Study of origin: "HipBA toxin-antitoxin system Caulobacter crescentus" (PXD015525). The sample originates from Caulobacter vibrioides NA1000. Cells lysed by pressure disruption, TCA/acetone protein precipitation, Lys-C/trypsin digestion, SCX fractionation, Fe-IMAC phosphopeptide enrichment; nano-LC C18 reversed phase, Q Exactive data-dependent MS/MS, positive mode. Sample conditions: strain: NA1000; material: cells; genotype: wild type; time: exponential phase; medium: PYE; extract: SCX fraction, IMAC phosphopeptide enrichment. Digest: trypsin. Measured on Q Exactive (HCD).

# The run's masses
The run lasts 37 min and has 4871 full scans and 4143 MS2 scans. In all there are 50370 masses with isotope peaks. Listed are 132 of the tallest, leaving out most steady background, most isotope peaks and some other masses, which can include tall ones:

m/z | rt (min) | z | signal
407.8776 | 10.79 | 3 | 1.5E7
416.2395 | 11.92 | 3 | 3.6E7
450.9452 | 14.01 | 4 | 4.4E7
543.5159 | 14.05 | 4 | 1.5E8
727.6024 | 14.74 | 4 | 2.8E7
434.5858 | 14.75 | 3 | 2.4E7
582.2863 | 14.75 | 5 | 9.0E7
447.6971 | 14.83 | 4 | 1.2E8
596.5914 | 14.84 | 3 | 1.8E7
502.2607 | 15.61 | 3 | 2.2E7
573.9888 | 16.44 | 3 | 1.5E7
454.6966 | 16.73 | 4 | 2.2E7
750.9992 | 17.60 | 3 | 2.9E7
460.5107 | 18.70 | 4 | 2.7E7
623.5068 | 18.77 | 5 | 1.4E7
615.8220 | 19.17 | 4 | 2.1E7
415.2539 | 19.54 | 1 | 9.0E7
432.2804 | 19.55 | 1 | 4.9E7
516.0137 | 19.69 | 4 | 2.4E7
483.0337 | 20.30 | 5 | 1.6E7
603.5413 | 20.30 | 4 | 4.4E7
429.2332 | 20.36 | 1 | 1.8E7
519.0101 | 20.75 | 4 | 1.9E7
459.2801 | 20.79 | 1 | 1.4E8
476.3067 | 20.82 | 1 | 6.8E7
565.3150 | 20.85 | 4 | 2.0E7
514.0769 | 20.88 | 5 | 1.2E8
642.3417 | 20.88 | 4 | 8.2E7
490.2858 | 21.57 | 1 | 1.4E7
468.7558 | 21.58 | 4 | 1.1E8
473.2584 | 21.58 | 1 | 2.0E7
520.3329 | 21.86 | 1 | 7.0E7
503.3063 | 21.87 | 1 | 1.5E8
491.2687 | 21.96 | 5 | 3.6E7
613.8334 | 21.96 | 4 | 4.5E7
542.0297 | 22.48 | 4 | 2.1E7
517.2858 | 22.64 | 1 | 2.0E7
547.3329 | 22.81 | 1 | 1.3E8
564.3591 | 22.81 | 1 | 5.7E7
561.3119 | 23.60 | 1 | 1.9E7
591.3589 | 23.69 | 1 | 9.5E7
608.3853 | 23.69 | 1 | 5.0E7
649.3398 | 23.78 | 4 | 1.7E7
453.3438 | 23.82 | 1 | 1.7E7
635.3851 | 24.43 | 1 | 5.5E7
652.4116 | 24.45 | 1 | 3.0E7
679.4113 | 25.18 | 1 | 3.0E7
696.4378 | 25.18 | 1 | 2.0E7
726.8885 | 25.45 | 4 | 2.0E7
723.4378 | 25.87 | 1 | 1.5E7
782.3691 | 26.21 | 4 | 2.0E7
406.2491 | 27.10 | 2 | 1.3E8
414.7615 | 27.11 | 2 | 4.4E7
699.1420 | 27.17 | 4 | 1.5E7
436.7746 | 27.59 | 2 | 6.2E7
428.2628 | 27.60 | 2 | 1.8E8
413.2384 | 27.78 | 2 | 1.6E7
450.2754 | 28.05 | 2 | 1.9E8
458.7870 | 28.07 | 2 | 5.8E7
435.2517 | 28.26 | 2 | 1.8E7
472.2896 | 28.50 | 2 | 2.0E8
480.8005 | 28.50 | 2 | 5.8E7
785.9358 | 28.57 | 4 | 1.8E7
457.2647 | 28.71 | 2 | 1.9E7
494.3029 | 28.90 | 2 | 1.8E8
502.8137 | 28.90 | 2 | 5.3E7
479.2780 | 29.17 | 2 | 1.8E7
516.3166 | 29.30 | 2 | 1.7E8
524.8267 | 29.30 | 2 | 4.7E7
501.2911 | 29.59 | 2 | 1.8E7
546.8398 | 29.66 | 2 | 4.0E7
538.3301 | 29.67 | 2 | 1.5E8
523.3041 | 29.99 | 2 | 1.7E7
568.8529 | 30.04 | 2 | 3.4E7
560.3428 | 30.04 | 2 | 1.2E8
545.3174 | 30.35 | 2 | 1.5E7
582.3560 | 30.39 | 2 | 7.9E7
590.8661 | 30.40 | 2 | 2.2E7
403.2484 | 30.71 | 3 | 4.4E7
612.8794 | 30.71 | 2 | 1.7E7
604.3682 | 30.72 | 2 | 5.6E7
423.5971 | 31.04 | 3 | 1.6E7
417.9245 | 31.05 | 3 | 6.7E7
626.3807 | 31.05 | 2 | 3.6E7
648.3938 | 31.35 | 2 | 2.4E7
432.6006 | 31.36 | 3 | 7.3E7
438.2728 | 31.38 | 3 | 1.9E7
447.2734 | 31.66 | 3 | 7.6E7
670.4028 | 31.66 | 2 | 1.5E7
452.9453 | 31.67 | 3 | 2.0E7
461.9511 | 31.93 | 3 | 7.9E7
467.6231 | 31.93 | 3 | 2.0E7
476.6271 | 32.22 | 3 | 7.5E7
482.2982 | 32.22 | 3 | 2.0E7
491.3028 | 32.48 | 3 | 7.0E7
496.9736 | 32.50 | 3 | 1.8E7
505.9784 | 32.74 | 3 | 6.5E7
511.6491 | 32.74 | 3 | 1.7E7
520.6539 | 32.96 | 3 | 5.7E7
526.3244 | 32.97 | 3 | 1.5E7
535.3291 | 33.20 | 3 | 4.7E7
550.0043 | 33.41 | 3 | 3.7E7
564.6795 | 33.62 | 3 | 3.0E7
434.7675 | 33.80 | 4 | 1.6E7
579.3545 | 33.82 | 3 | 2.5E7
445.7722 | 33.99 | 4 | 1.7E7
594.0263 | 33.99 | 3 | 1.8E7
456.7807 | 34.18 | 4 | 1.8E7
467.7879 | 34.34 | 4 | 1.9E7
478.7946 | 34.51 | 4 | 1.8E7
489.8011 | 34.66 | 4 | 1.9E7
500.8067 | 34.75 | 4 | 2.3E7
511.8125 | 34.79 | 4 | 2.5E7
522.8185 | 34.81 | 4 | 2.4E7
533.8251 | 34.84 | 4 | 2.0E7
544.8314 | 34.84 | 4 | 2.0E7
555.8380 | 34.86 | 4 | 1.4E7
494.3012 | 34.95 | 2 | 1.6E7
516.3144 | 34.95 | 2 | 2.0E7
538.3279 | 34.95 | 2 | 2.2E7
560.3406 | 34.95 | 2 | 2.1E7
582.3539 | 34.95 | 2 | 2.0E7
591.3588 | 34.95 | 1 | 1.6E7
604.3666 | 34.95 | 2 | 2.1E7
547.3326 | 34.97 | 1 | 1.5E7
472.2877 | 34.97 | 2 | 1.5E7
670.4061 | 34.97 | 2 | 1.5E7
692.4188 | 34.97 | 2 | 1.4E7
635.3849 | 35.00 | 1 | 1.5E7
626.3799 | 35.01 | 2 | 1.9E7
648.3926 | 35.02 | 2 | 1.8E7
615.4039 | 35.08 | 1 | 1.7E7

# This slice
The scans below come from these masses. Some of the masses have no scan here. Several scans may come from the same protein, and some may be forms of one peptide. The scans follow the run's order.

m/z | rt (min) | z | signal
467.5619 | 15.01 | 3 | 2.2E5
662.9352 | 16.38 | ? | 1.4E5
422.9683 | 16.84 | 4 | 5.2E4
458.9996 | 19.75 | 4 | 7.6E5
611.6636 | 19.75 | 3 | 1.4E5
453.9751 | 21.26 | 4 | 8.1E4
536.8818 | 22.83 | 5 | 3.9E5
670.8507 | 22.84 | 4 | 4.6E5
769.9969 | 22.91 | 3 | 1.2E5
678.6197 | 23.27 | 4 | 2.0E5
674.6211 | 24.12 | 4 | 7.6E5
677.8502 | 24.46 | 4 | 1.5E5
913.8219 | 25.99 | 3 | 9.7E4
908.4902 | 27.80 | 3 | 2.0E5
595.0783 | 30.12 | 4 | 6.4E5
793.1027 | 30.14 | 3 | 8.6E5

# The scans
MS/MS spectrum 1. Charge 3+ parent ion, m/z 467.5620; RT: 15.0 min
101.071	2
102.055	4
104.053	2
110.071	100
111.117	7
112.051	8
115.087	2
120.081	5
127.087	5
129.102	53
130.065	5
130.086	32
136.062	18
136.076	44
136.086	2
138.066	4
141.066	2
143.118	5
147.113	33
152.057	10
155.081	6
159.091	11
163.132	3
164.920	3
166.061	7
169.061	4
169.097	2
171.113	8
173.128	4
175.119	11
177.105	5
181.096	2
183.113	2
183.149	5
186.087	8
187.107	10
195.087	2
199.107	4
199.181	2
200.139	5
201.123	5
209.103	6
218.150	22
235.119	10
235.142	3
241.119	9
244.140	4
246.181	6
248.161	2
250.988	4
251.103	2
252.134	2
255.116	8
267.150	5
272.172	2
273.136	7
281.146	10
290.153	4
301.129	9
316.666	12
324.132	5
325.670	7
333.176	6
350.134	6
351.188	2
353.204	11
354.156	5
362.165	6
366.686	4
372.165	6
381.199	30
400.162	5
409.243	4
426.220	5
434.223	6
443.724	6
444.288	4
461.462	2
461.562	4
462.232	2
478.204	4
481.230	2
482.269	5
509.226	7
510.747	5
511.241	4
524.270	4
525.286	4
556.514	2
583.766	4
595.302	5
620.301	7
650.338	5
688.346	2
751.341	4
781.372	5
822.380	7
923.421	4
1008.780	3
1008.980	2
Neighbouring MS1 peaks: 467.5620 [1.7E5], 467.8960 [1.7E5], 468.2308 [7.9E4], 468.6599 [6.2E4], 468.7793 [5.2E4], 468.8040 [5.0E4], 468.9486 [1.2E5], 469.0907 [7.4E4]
Peak assignments: Imm-M at 104.053, Imm-H at 110.071, y1-H2O at 129.102, y1-NH3 at 130.086, y1 at 147.113, Imm-W at 159.091, PT-CO internal at 171.113, PT-H2O internal at 181.096, PT internal at 199.107, y2-H2O at 200.139, y2-NH3 at 201.123, y4-NH3++ at 209.103, y2 at 218.150, HP internal at 235.119, b2 at 244.140, b5-H2O++ at 281.146, b5++ at 290.153, b6-H2O++ at 316.666, b6++ at 325.670, y3 at 333.176, a3 at 353.204, b3 at 381.199, y4 at 434.223, p-H2O+++ at 461.562, y9++ at 510.747, y5 at 620.301, b6 at 650.338, y6 at 751.341, b7 at 781.372, y7 at 822.380, y8 at 923.421
Interpretation: RSHPTAMWTDAK - high, 99%

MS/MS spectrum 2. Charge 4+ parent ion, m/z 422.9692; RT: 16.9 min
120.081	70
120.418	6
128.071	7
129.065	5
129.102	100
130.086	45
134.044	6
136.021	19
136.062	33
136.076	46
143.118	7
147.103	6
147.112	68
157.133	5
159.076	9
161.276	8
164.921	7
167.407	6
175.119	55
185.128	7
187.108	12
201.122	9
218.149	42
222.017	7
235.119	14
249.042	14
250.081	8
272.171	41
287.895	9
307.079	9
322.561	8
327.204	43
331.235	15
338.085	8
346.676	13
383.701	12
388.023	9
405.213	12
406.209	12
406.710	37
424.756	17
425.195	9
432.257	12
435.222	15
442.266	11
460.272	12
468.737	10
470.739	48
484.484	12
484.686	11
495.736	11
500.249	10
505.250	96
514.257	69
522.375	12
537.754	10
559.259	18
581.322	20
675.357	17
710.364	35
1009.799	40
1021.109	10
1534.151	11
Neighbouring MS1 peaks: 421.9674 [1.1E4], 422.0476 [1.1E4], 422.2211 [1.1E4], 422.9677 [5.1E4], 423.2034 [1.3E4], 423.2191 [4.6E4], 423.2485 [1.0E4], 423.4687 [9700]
Peak assignments: b2-NH3++ at 120.081, GA internal at 129.065, y1-H2O at 129.102, y1-NH3 at 130.086, y1 at 147.112, IA-CO internal at 157.133, AS internal at 159.076, IA internal at 185.128, y2-NH3 at 201.122, y2 at 218.149, y3 at 331.235, b7++ at 406.710, b8++ at 435.222, y4-H2O at 442.266, y4 at 460.272, b9++ at 470.739, b10-H2O++ at 505.250, b10++ at 514.257, b6 at 675.357
Interpretation: VRQSGFHGASMAEIAK - high, 99%

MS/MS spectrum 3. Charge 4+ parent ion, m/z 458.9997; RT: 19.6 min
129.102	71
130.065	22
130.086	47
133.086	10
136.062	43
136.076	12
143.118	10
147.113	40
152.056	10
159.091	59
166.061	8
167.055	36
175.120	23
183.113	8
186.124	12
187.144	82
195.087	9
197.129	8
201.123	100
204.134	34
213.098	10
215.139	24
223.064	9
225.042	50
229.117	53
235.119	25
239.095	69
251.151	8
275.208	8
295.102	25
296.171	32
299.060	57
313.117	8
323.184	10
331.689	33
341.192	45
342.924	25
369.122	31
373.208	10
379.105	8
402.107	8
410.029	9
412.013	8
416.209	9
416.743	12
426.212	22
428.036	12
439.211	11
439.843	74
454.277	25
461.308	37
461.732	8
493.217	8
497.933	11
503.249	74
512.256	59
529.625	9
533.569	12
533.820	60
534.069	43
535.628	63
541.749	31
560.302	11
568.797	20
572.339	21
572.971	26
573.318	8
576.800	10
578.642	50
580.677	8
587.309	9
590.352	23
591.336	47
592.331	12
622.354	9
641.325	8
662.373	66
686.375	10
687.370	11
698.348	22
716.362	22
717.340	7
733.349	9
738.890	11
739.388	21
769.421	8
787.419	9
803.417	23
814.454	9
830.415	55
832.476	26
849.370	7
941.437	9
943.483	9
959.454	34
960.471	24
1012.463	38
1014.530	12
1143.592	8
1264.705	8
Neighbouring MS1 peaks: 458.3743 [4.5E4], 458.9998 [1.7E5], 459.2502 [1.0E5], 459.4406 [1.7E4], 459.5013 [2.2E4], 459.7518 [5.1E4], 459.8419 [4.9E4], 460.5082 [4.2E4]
Peak assignments: y1-H2O at 129.102, y1-NH3 at 130.086, y1 at 147.113, Imm-W at 159.091, y2-H2O at 186.124, a2 at 201.123, y2 at 204.134, b2 at 229.117, y5++ at 296.171, y3-H2O at 323.184, y6++ at 331.689, y3 at 341.192, y8++ at 416.743, y4 at 454.277, y13+++ at 497.933, y14+++ at 535.628, y10++ at 560.302, y15+++ at 578.642, y5 at 591.336, y6 at 662.373, y8 at 832.476
Interpretation: VEITRDTWGIAHIHGK - high, 99%

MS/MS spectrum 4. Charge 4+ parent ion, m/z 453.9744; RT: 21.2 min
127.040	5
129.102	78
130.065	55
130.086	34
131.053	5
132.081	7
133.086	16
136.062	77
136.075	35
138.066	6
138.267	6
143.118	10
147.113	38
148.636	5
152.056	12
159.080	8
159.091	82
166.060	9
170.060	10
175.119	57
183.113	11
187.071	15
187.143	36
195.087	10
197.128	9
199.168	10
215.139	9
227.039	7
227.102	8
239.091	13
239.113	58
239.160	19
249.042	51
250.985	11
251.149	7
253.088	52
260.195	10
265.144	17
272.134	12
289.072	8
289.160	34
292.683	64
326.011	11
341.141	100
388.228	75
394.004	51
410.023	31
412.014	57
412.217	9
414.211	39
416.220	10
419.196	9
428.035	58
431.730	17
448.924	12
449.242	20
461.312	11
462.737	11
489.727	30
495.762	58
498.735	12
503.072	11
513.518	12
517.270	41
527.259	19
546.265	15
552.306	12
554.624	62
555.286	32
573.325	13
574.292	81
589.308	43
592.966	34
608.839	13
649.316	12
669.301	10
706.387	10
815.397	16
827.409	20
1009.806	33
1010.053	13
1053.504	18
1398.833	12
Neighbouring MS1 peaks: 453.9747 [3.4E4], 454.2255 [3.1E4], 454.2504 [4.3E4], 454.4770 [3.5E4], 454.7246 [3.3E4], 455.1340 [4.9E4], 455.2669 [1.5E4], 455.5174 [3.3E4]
Peak assignments: Imm-W at 159.091, y1 at 175.119, b2 at 239.113, y2-NH3 at 272.134, y2 at 289.160, y3 at 388.228, b7++ at 414.211, b8++ at 462.737, y4 at 517.270, b9++ at 527.259, y5 at 574.292, b7 at 827.409, b9 at 1053.504
Interpretation: THFGRLDPEWGEVNR - high, 99%

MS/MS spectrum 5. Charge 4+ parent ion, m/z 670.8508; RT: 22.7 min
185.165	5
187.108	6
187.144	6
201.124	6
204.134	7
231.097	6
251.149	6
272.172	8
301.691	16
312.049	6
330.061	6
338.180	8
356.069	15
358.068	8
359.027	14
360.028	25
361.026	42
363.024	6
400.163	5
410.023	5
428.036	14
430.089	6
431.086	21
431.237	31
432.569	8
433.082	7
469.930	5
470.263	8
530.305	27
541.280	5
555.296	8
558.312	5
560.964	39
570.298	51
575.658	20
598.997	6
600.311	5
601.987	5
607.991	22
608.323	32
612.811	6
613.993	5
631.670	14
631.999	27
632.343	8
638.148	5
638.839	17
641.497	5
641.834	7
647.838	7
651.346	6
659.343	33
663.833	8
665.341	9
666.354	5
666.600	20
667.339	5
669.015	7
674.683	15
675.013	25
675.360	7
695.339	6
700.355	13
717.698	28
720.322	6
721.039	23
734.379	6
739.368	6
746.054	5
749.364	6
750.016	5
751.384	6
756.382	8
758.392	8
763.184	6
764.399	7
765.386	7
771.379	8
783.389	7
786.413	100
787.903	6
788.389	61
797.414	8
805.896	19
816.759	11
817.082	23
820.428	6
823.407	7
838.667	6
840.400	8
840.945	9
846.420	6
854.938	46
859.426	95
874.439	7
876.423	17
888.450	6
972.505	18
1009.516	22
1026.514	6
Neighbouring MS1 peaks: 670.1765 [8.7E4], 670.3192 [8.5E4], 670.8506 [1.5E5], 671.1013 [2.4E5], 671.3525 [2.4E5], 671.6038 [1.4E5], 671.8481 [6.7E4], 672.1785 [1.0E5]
Peak assignments: b2 at 231.097, HL internal at 251.149, y4 at 431.237, y5 at 530.305, y10++ at 555.296, b15+++ at 570.298, b16+++ at 607.991, b16+++ isotope at 608.323, b17+++ at 631.670, b17+++ isotope at 631.999, y6 at 659.343, p-H2O++++ at 666.354, p-NH3++++ at 666.600, b18+++ at 674.683, b18+++ isotope at 675.013, b19+++ at 717.698, b14++ at 786.413, y7 at 788.389, b22+++ at 817.082, b15-NH3++ at 846.420, b15++ at 854.938, y8 at 859.426, y9 at 972.505
Interpretation: ETRLPIYTPRESAGHLAEEVAQGR - fairly high, 90%

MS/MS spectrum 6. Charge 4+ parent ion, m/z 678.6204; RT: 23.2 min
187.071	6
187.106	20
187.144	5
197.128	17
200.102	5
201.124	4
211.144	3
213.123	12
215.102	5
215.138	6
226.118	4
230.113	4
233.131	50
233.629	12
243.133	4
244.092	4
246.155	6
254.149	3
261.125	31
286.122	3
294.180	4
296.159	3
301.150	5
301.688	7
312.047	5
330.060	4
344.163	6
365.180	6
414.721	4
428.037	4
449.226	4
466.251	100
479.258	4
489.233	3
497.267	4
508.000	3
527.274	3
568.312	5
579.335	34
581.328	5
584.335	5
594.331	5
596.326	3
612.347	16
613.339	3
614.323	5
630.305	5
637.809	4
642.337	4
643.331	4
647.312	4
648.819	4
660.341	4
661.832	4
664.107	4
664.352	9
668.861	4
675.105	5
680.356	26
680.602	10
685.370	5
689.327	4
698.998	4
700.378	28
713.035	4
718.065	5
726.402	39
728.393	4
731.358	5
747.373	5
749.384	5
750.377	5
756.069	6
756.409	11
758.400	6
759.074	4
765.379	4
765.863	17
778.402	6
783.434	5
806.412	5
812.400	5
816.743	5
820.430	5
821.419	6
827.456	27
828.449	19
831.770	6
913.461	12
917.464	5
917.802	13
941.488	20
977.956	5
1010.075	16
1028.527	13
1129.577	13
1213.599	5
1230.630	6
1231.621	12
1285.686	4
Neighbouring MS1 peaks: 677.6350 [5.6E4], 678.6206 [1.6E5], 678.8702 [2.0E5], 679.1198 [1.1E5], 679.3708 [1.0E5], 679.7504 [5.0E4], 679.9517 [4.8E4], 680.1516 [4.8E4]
Peak assignments: VS internal at 187.106, LT-CO internal at 187.144, b2-CH4SO at 197.128, AGA internal at 200.102, PI internal at 211.144, LT internal at 215.138, TAG internal at 230.113, a2 at 233.131, y4++ at 233.629, b2 at 261.125, PTP internal at 296.159, TAGA internal at 301.150, b3-H2O at 344.163, y4-NH3 at 449.226, y4 at 466.251, y5 at 579.335, b7-H2O at 642.337, b7 at 660.341, y6 at 726.402, b8 at 747.373, b16-NH3++ at 783.434, y7 at 827.456, y8 at 941.488, y9 at 1028.527, y10 at 1129.577, y11-NH3 at 1213.599, y11 at 1230.630
Interpretation: M(+15.99)LTAGAVSVVKPTPITTSNTFLPGHR - fairly high, 90%

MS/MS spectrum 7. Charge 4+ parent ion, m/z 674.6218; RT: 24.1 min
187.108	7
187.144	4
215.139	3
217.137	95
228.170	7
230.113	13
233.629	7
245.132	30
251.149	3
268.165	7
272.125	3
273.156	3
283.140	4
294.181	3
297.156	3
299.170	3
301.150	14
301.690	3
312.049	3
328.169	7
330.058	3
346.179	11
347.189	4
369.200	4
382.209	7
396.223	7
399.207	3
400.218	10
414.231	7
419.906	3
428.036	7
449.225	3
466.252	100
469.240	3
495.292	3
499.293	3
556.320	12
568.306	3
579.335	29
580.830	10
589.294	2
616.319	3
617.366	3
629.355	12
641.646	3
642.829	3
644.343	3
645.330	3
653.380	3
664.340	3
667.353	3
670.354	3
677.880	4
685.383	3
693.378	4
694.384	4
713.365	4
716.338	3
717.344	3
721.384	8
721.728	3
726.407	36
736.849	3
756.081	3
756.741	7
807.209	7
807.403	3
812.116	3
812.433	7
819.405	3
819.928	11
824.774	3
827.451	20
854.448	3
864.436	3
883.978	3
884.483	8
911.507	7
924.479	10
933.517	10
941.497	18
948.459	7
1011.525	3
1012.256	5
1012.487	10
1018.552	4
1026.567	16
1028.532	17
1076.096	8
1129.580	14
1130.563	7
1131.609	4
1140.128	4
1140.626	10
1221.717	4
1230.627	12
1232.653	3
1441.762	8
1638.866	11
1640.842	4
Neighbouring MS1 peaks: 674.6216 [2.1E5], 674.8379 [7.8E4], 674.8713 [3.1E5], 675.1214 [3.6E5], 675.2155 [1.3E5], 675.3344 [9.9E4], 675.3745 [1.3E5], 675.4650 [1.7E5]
Compared with scan 6, the neutral mass is about 15.99 Da lighter. Recurring here: that scan's y4++, y5, y6, y7, y8, y9, y10 and y11. Shifted by that mass: scan 6's b2 to 245.132, b7 to 644.343.
Peak assignments: VS internal at 187.108, LT-CO internal at 187.144, LT internal at 215.139, a2 at 217.137, VK internal at 228.170, TAG internal at 230.113, y4++ at 233.629, b2 at 245.132, LPG internal at 268.165, AGAV internal at 299.170, TAGA internal at 301.150, b3-H2O at 328.169, b3 at 346.179, y3 at 369.200, b4-H2O at 399.207, y7++ at 414.231, y4-NH3 at 449.225, y4 at 466.252, y5 at 579.335, b7 at 644.343, p-NH3++++ at 670.354, b8-H2O at 713.365, y6 at 726.407, b9-H2O at 812.433, y15++ at 819.928, y7 at 827.451, y16++ at 883.978, b10-H2O at 911.507, y8-NH3 at 924.479, y17++ at 933.517, y8 at 941.497, y19++ at 1026.567, y9 at 1028.532, y20++ at 1076.096, y10 at 1129.580, y22-NH3++ at 1131.609, y22++ at 1140.128, y11 at 1230.627, y15 at 1638.866
Interpretation: MLTAGAVSVVKPTPITTSNTFLPGHR - high, 99%

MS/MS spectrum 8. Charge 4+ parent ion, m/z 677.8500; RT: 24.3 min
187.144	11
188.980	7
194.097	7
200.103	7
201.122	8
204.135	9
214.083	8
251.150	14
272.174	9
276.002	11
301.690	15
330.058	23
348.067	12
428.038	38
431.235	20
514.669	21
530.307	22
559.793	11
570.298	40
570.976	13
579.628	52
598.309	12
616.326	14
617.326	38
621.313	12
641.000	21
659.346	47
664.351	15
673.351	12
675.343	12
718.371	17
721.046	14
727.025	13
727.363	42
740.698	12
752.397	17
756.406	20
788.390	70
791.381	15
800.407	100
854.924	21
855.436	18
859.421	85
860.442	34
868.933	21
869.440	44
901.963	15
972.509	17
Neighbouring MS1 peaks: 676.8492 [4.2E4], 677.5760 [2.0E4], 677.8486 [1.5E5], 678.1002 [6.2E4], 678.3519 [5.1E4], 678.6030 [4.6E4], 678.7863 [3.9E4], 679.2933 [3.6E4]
Peak assignments: none
Interpretation: no confident match

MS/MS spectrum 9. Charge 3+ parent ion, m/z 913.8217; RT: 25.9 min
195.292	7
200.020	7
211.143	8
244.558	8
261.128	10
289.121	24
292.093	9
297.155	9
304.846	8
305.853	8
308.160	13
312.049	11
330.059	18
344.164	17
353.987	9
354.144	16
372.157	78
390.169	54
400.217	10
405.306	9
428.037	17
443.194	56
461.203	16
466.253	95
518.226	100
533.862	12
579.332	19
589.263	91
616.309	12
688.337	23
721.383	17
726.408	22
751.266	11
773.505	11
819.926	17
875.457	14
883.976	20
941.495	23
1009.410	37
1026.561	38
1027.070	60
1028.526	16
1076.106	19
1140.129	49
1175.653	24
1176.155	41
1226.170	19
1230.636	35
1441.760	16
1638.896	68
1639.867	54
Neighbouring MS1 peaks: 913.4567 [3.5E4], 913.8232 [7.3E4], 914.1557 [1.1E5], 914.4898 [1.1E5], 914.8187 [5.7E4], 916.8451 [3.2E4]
Compared with scan 6, this peptide measures about 27.99 Da heavier. The peaks in common include scan 6's y4, y5, y6, y8, y9 and y11. Moved by the same mass: scan 6's b2 to 289.121, b7 to 688.337.
Peak assignments: PI internal at 211.143, a2 at 261.128, b2 at 289.121, b3-H2O at 372.157, b3 at 390.169, b4-H2O at 443.194, b4 at 461.203, y4 at 466.253, b5 at 518.226, y5 at 579.332, b6 at 589.263, b7 at 688.337, y6 at 726.408, y15++ at 819.926, y16-NH3++ at 875.457, y16++ at 883.976, y8 at 941.495, y19++ at 1026.561, y19++ isotope at 1027.070, y9 at 1028.526, y20++ at 1076.106, y22++ at 1140.129, y23++ at 1175.653, y23++ isotope at 1176.155, y24++ at 1226.170, y11 at 1230.636
Interpretation: (+27.99)-M(+15.99)LTAGAVSVVKPTPITTSNTFLPGHR - fairly high, 90%

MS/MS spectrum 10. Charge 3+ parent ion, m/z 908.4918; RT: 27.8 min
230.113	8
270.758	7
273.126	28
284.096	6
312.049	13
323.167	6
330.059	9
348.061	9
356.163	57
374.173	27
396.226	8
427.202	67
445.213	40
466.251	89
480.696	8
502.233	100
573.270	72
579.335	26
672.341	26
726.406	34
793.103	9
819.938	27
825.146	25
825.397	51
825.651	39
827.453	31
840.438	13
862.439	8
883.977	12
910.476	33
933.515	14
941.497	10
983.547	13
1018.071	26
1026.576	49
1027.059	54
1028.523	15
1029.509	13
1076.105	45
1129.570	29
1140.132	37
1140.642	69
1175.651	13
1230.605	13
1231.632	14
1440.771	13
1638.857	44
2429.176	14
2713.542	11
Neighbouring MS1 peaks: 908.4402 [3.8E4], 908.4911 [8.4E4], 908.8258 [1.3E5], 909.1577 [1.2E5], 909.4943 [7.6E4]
Relative to scan 9, the neutral mass is about 15.99 Da lighter. The peaks in common include that scan's y8, y9, y15++, y16++, y19++, y20++, y22++ and y23++. Shifted by that mass: that scan's b2 to 273.126, b3 to 374.173, b4 to 445.213, b5 to 502.233, b6 to 573.270.
Peak assignments: TAG internal at 230.113, b2 at 273.126, b3-H2O at 356.163, b3 at 374.173, b4-H2O at 427.202, b4 at 445.213, y4 at 466.251, b5 at 502.233, b6 at 573.270, y5 at 579.335, b7 at 672.341, y6 at 726.406, y15++ at 819.938, y7 at 827.453, b9-H2O at 840.438, y16++ at 883.977, y17++ at 933.515, y8 at 941.497, y19++ at 1026.576, y9 at 1028.523, y20++ at 1076.105, y10 at 1129.570, y22++ at 1140.132, y22++ isotope at 1140.642, y23++ at 1175.651, y11 at 1230.605, y13 at 1440.771, y15 at 1638.857
Interpretation: (+27.99)-MLTAGAVSVVKPTPITTSNTFLPGHR - fairly high, 90%

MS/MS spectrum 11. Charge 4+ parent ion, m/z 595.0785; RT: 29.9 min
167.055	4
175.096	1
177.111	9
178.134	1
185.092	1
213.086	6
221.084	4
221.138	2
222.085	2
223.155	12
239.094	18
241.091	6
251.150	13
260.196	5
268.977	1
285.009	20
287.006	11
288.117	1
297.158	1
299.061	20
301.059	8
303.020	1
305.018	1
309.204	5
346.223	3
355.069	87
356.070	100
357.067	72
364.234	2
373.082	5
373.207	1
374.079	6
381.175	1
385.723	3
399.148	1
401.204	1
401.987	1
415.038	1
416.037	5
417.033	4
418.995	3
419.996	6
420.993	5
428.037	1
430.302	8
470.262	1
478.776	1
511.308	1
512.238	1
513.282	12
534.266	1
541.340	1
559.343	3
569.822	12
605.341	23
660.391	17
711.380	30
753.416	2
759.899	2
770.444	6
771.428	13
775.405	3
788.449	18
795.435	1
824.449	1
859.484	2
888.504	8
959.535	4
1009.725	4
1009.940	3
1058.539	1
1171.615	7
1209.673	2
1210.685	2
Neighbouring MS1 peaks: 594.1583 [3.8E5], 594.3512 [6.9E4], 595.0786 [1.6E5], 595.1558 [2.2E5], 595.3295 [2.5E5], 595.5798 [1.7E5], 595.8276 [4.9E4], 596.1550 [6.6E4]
Peak assignments: a2 at 223.155, b2 at 251.150, y2 at 260.196, TEG internal at 288.117, b3-H2O at 346.223, b3 at 364.234, APDP internal at 381.175, y7-H2O++ at 385.723, TEGL internal at 401.204, y4 at 430.302, y9-NH3++ at 470.262, y9++ at 478.776, b8++ at 513.282, y5 at 559.343, b9++ at 569.822, b10++ at 605.341, y6 at 660.391, b12++ at 711.380, b13++ at 759.899, y7-H2O at 770.444, y7-NH3 at 771.428, b6 at 775.405, y7 at 788.449, y8 at 859.484, b7 at 888.504, b10 at 1209.673, b10 isotope at 1210.685
Interpretation: HILFTYLHLAPDPAQTEGLLK - high, 99%

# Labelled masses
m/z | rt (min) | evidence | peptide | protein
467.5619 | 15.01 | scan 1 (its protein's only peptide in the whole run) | RSHPTAMWTDAK | queG (rests on one peptide)
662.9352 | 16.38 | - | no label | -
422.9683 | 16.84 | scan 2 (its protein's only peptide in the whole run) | VRQSGFHGASMAEIAK | tipR (rests on one peptide)
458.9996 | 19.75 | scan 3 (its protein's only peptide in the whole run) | VEITRDTWGIAHIHGK | Chitooligosaccharide deacetylase (A0A0H3C7H9) (rests on one peptide)
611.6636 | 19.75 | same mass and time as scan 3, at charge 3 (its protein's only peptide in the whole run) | VEITRDTWGIAHIHGK | Chitooligosaccharide deacetylase (A0A0H3C7H9) (rests on one peptide)
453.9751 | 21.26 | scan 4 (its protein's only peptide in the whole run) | THFGRLDPEWGEVNR | Penicillin acylase (A0A0H3C741) (rests on one peptide)
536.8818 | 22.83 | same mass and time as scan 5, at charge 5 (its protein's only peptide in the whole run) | ETRLPIYTPRESAGHLAEEVAQGR | LasT-family rRNA methylase (A0A0H3CB27) (rests on one peptide)
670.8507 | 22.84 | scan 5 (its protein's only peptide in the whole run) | ETRLPIYTPRESAGHLAEEVAQGR | LasT-family rRNA methylase (A0A0H3CB27) (rests on one peptide)
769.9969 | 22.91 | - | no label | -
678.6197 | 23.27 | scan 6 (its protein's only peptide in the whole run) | M(+15.99)LTAGAVSVVKPTPITTSNTFLPGHR | Acyl esterase protein (A0A0H3C6W3) (rests on one peptide)
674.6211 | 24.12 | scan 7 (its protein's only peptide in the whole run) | MLTAGAVSVVKPTPITTSNTFLPGHR | Acyl esterase protein (A0A0H3C6W3) (rests on one peptide)
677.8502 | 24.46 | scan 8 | no label | -
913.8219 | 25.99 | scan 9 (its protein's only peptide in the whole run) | (+27.99)-M(+15.99)LTAGAVSVVKPTPITTSNTFLPGHR | Acyl esterase protein (A0A0H3C6W3) (rests on one peptide)
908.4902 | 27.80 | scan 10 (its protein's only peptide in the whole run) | (+27.99)-MLTAGAVSVVKPTPITTSNTFLPGHR | Acyl esterase protein (A0A0H3C6W3) (rests on one peptide)
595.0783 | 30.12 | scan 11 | HILFTYLHLAPDPAQTEGLLK | Alanine dehydrogenase (A0A0H3CC84)
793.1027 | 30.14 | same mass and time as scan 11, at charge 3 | HILFTYLHLAPDPAQTEGLLK | Alanine dehydrogenase (A0A0H3CC84)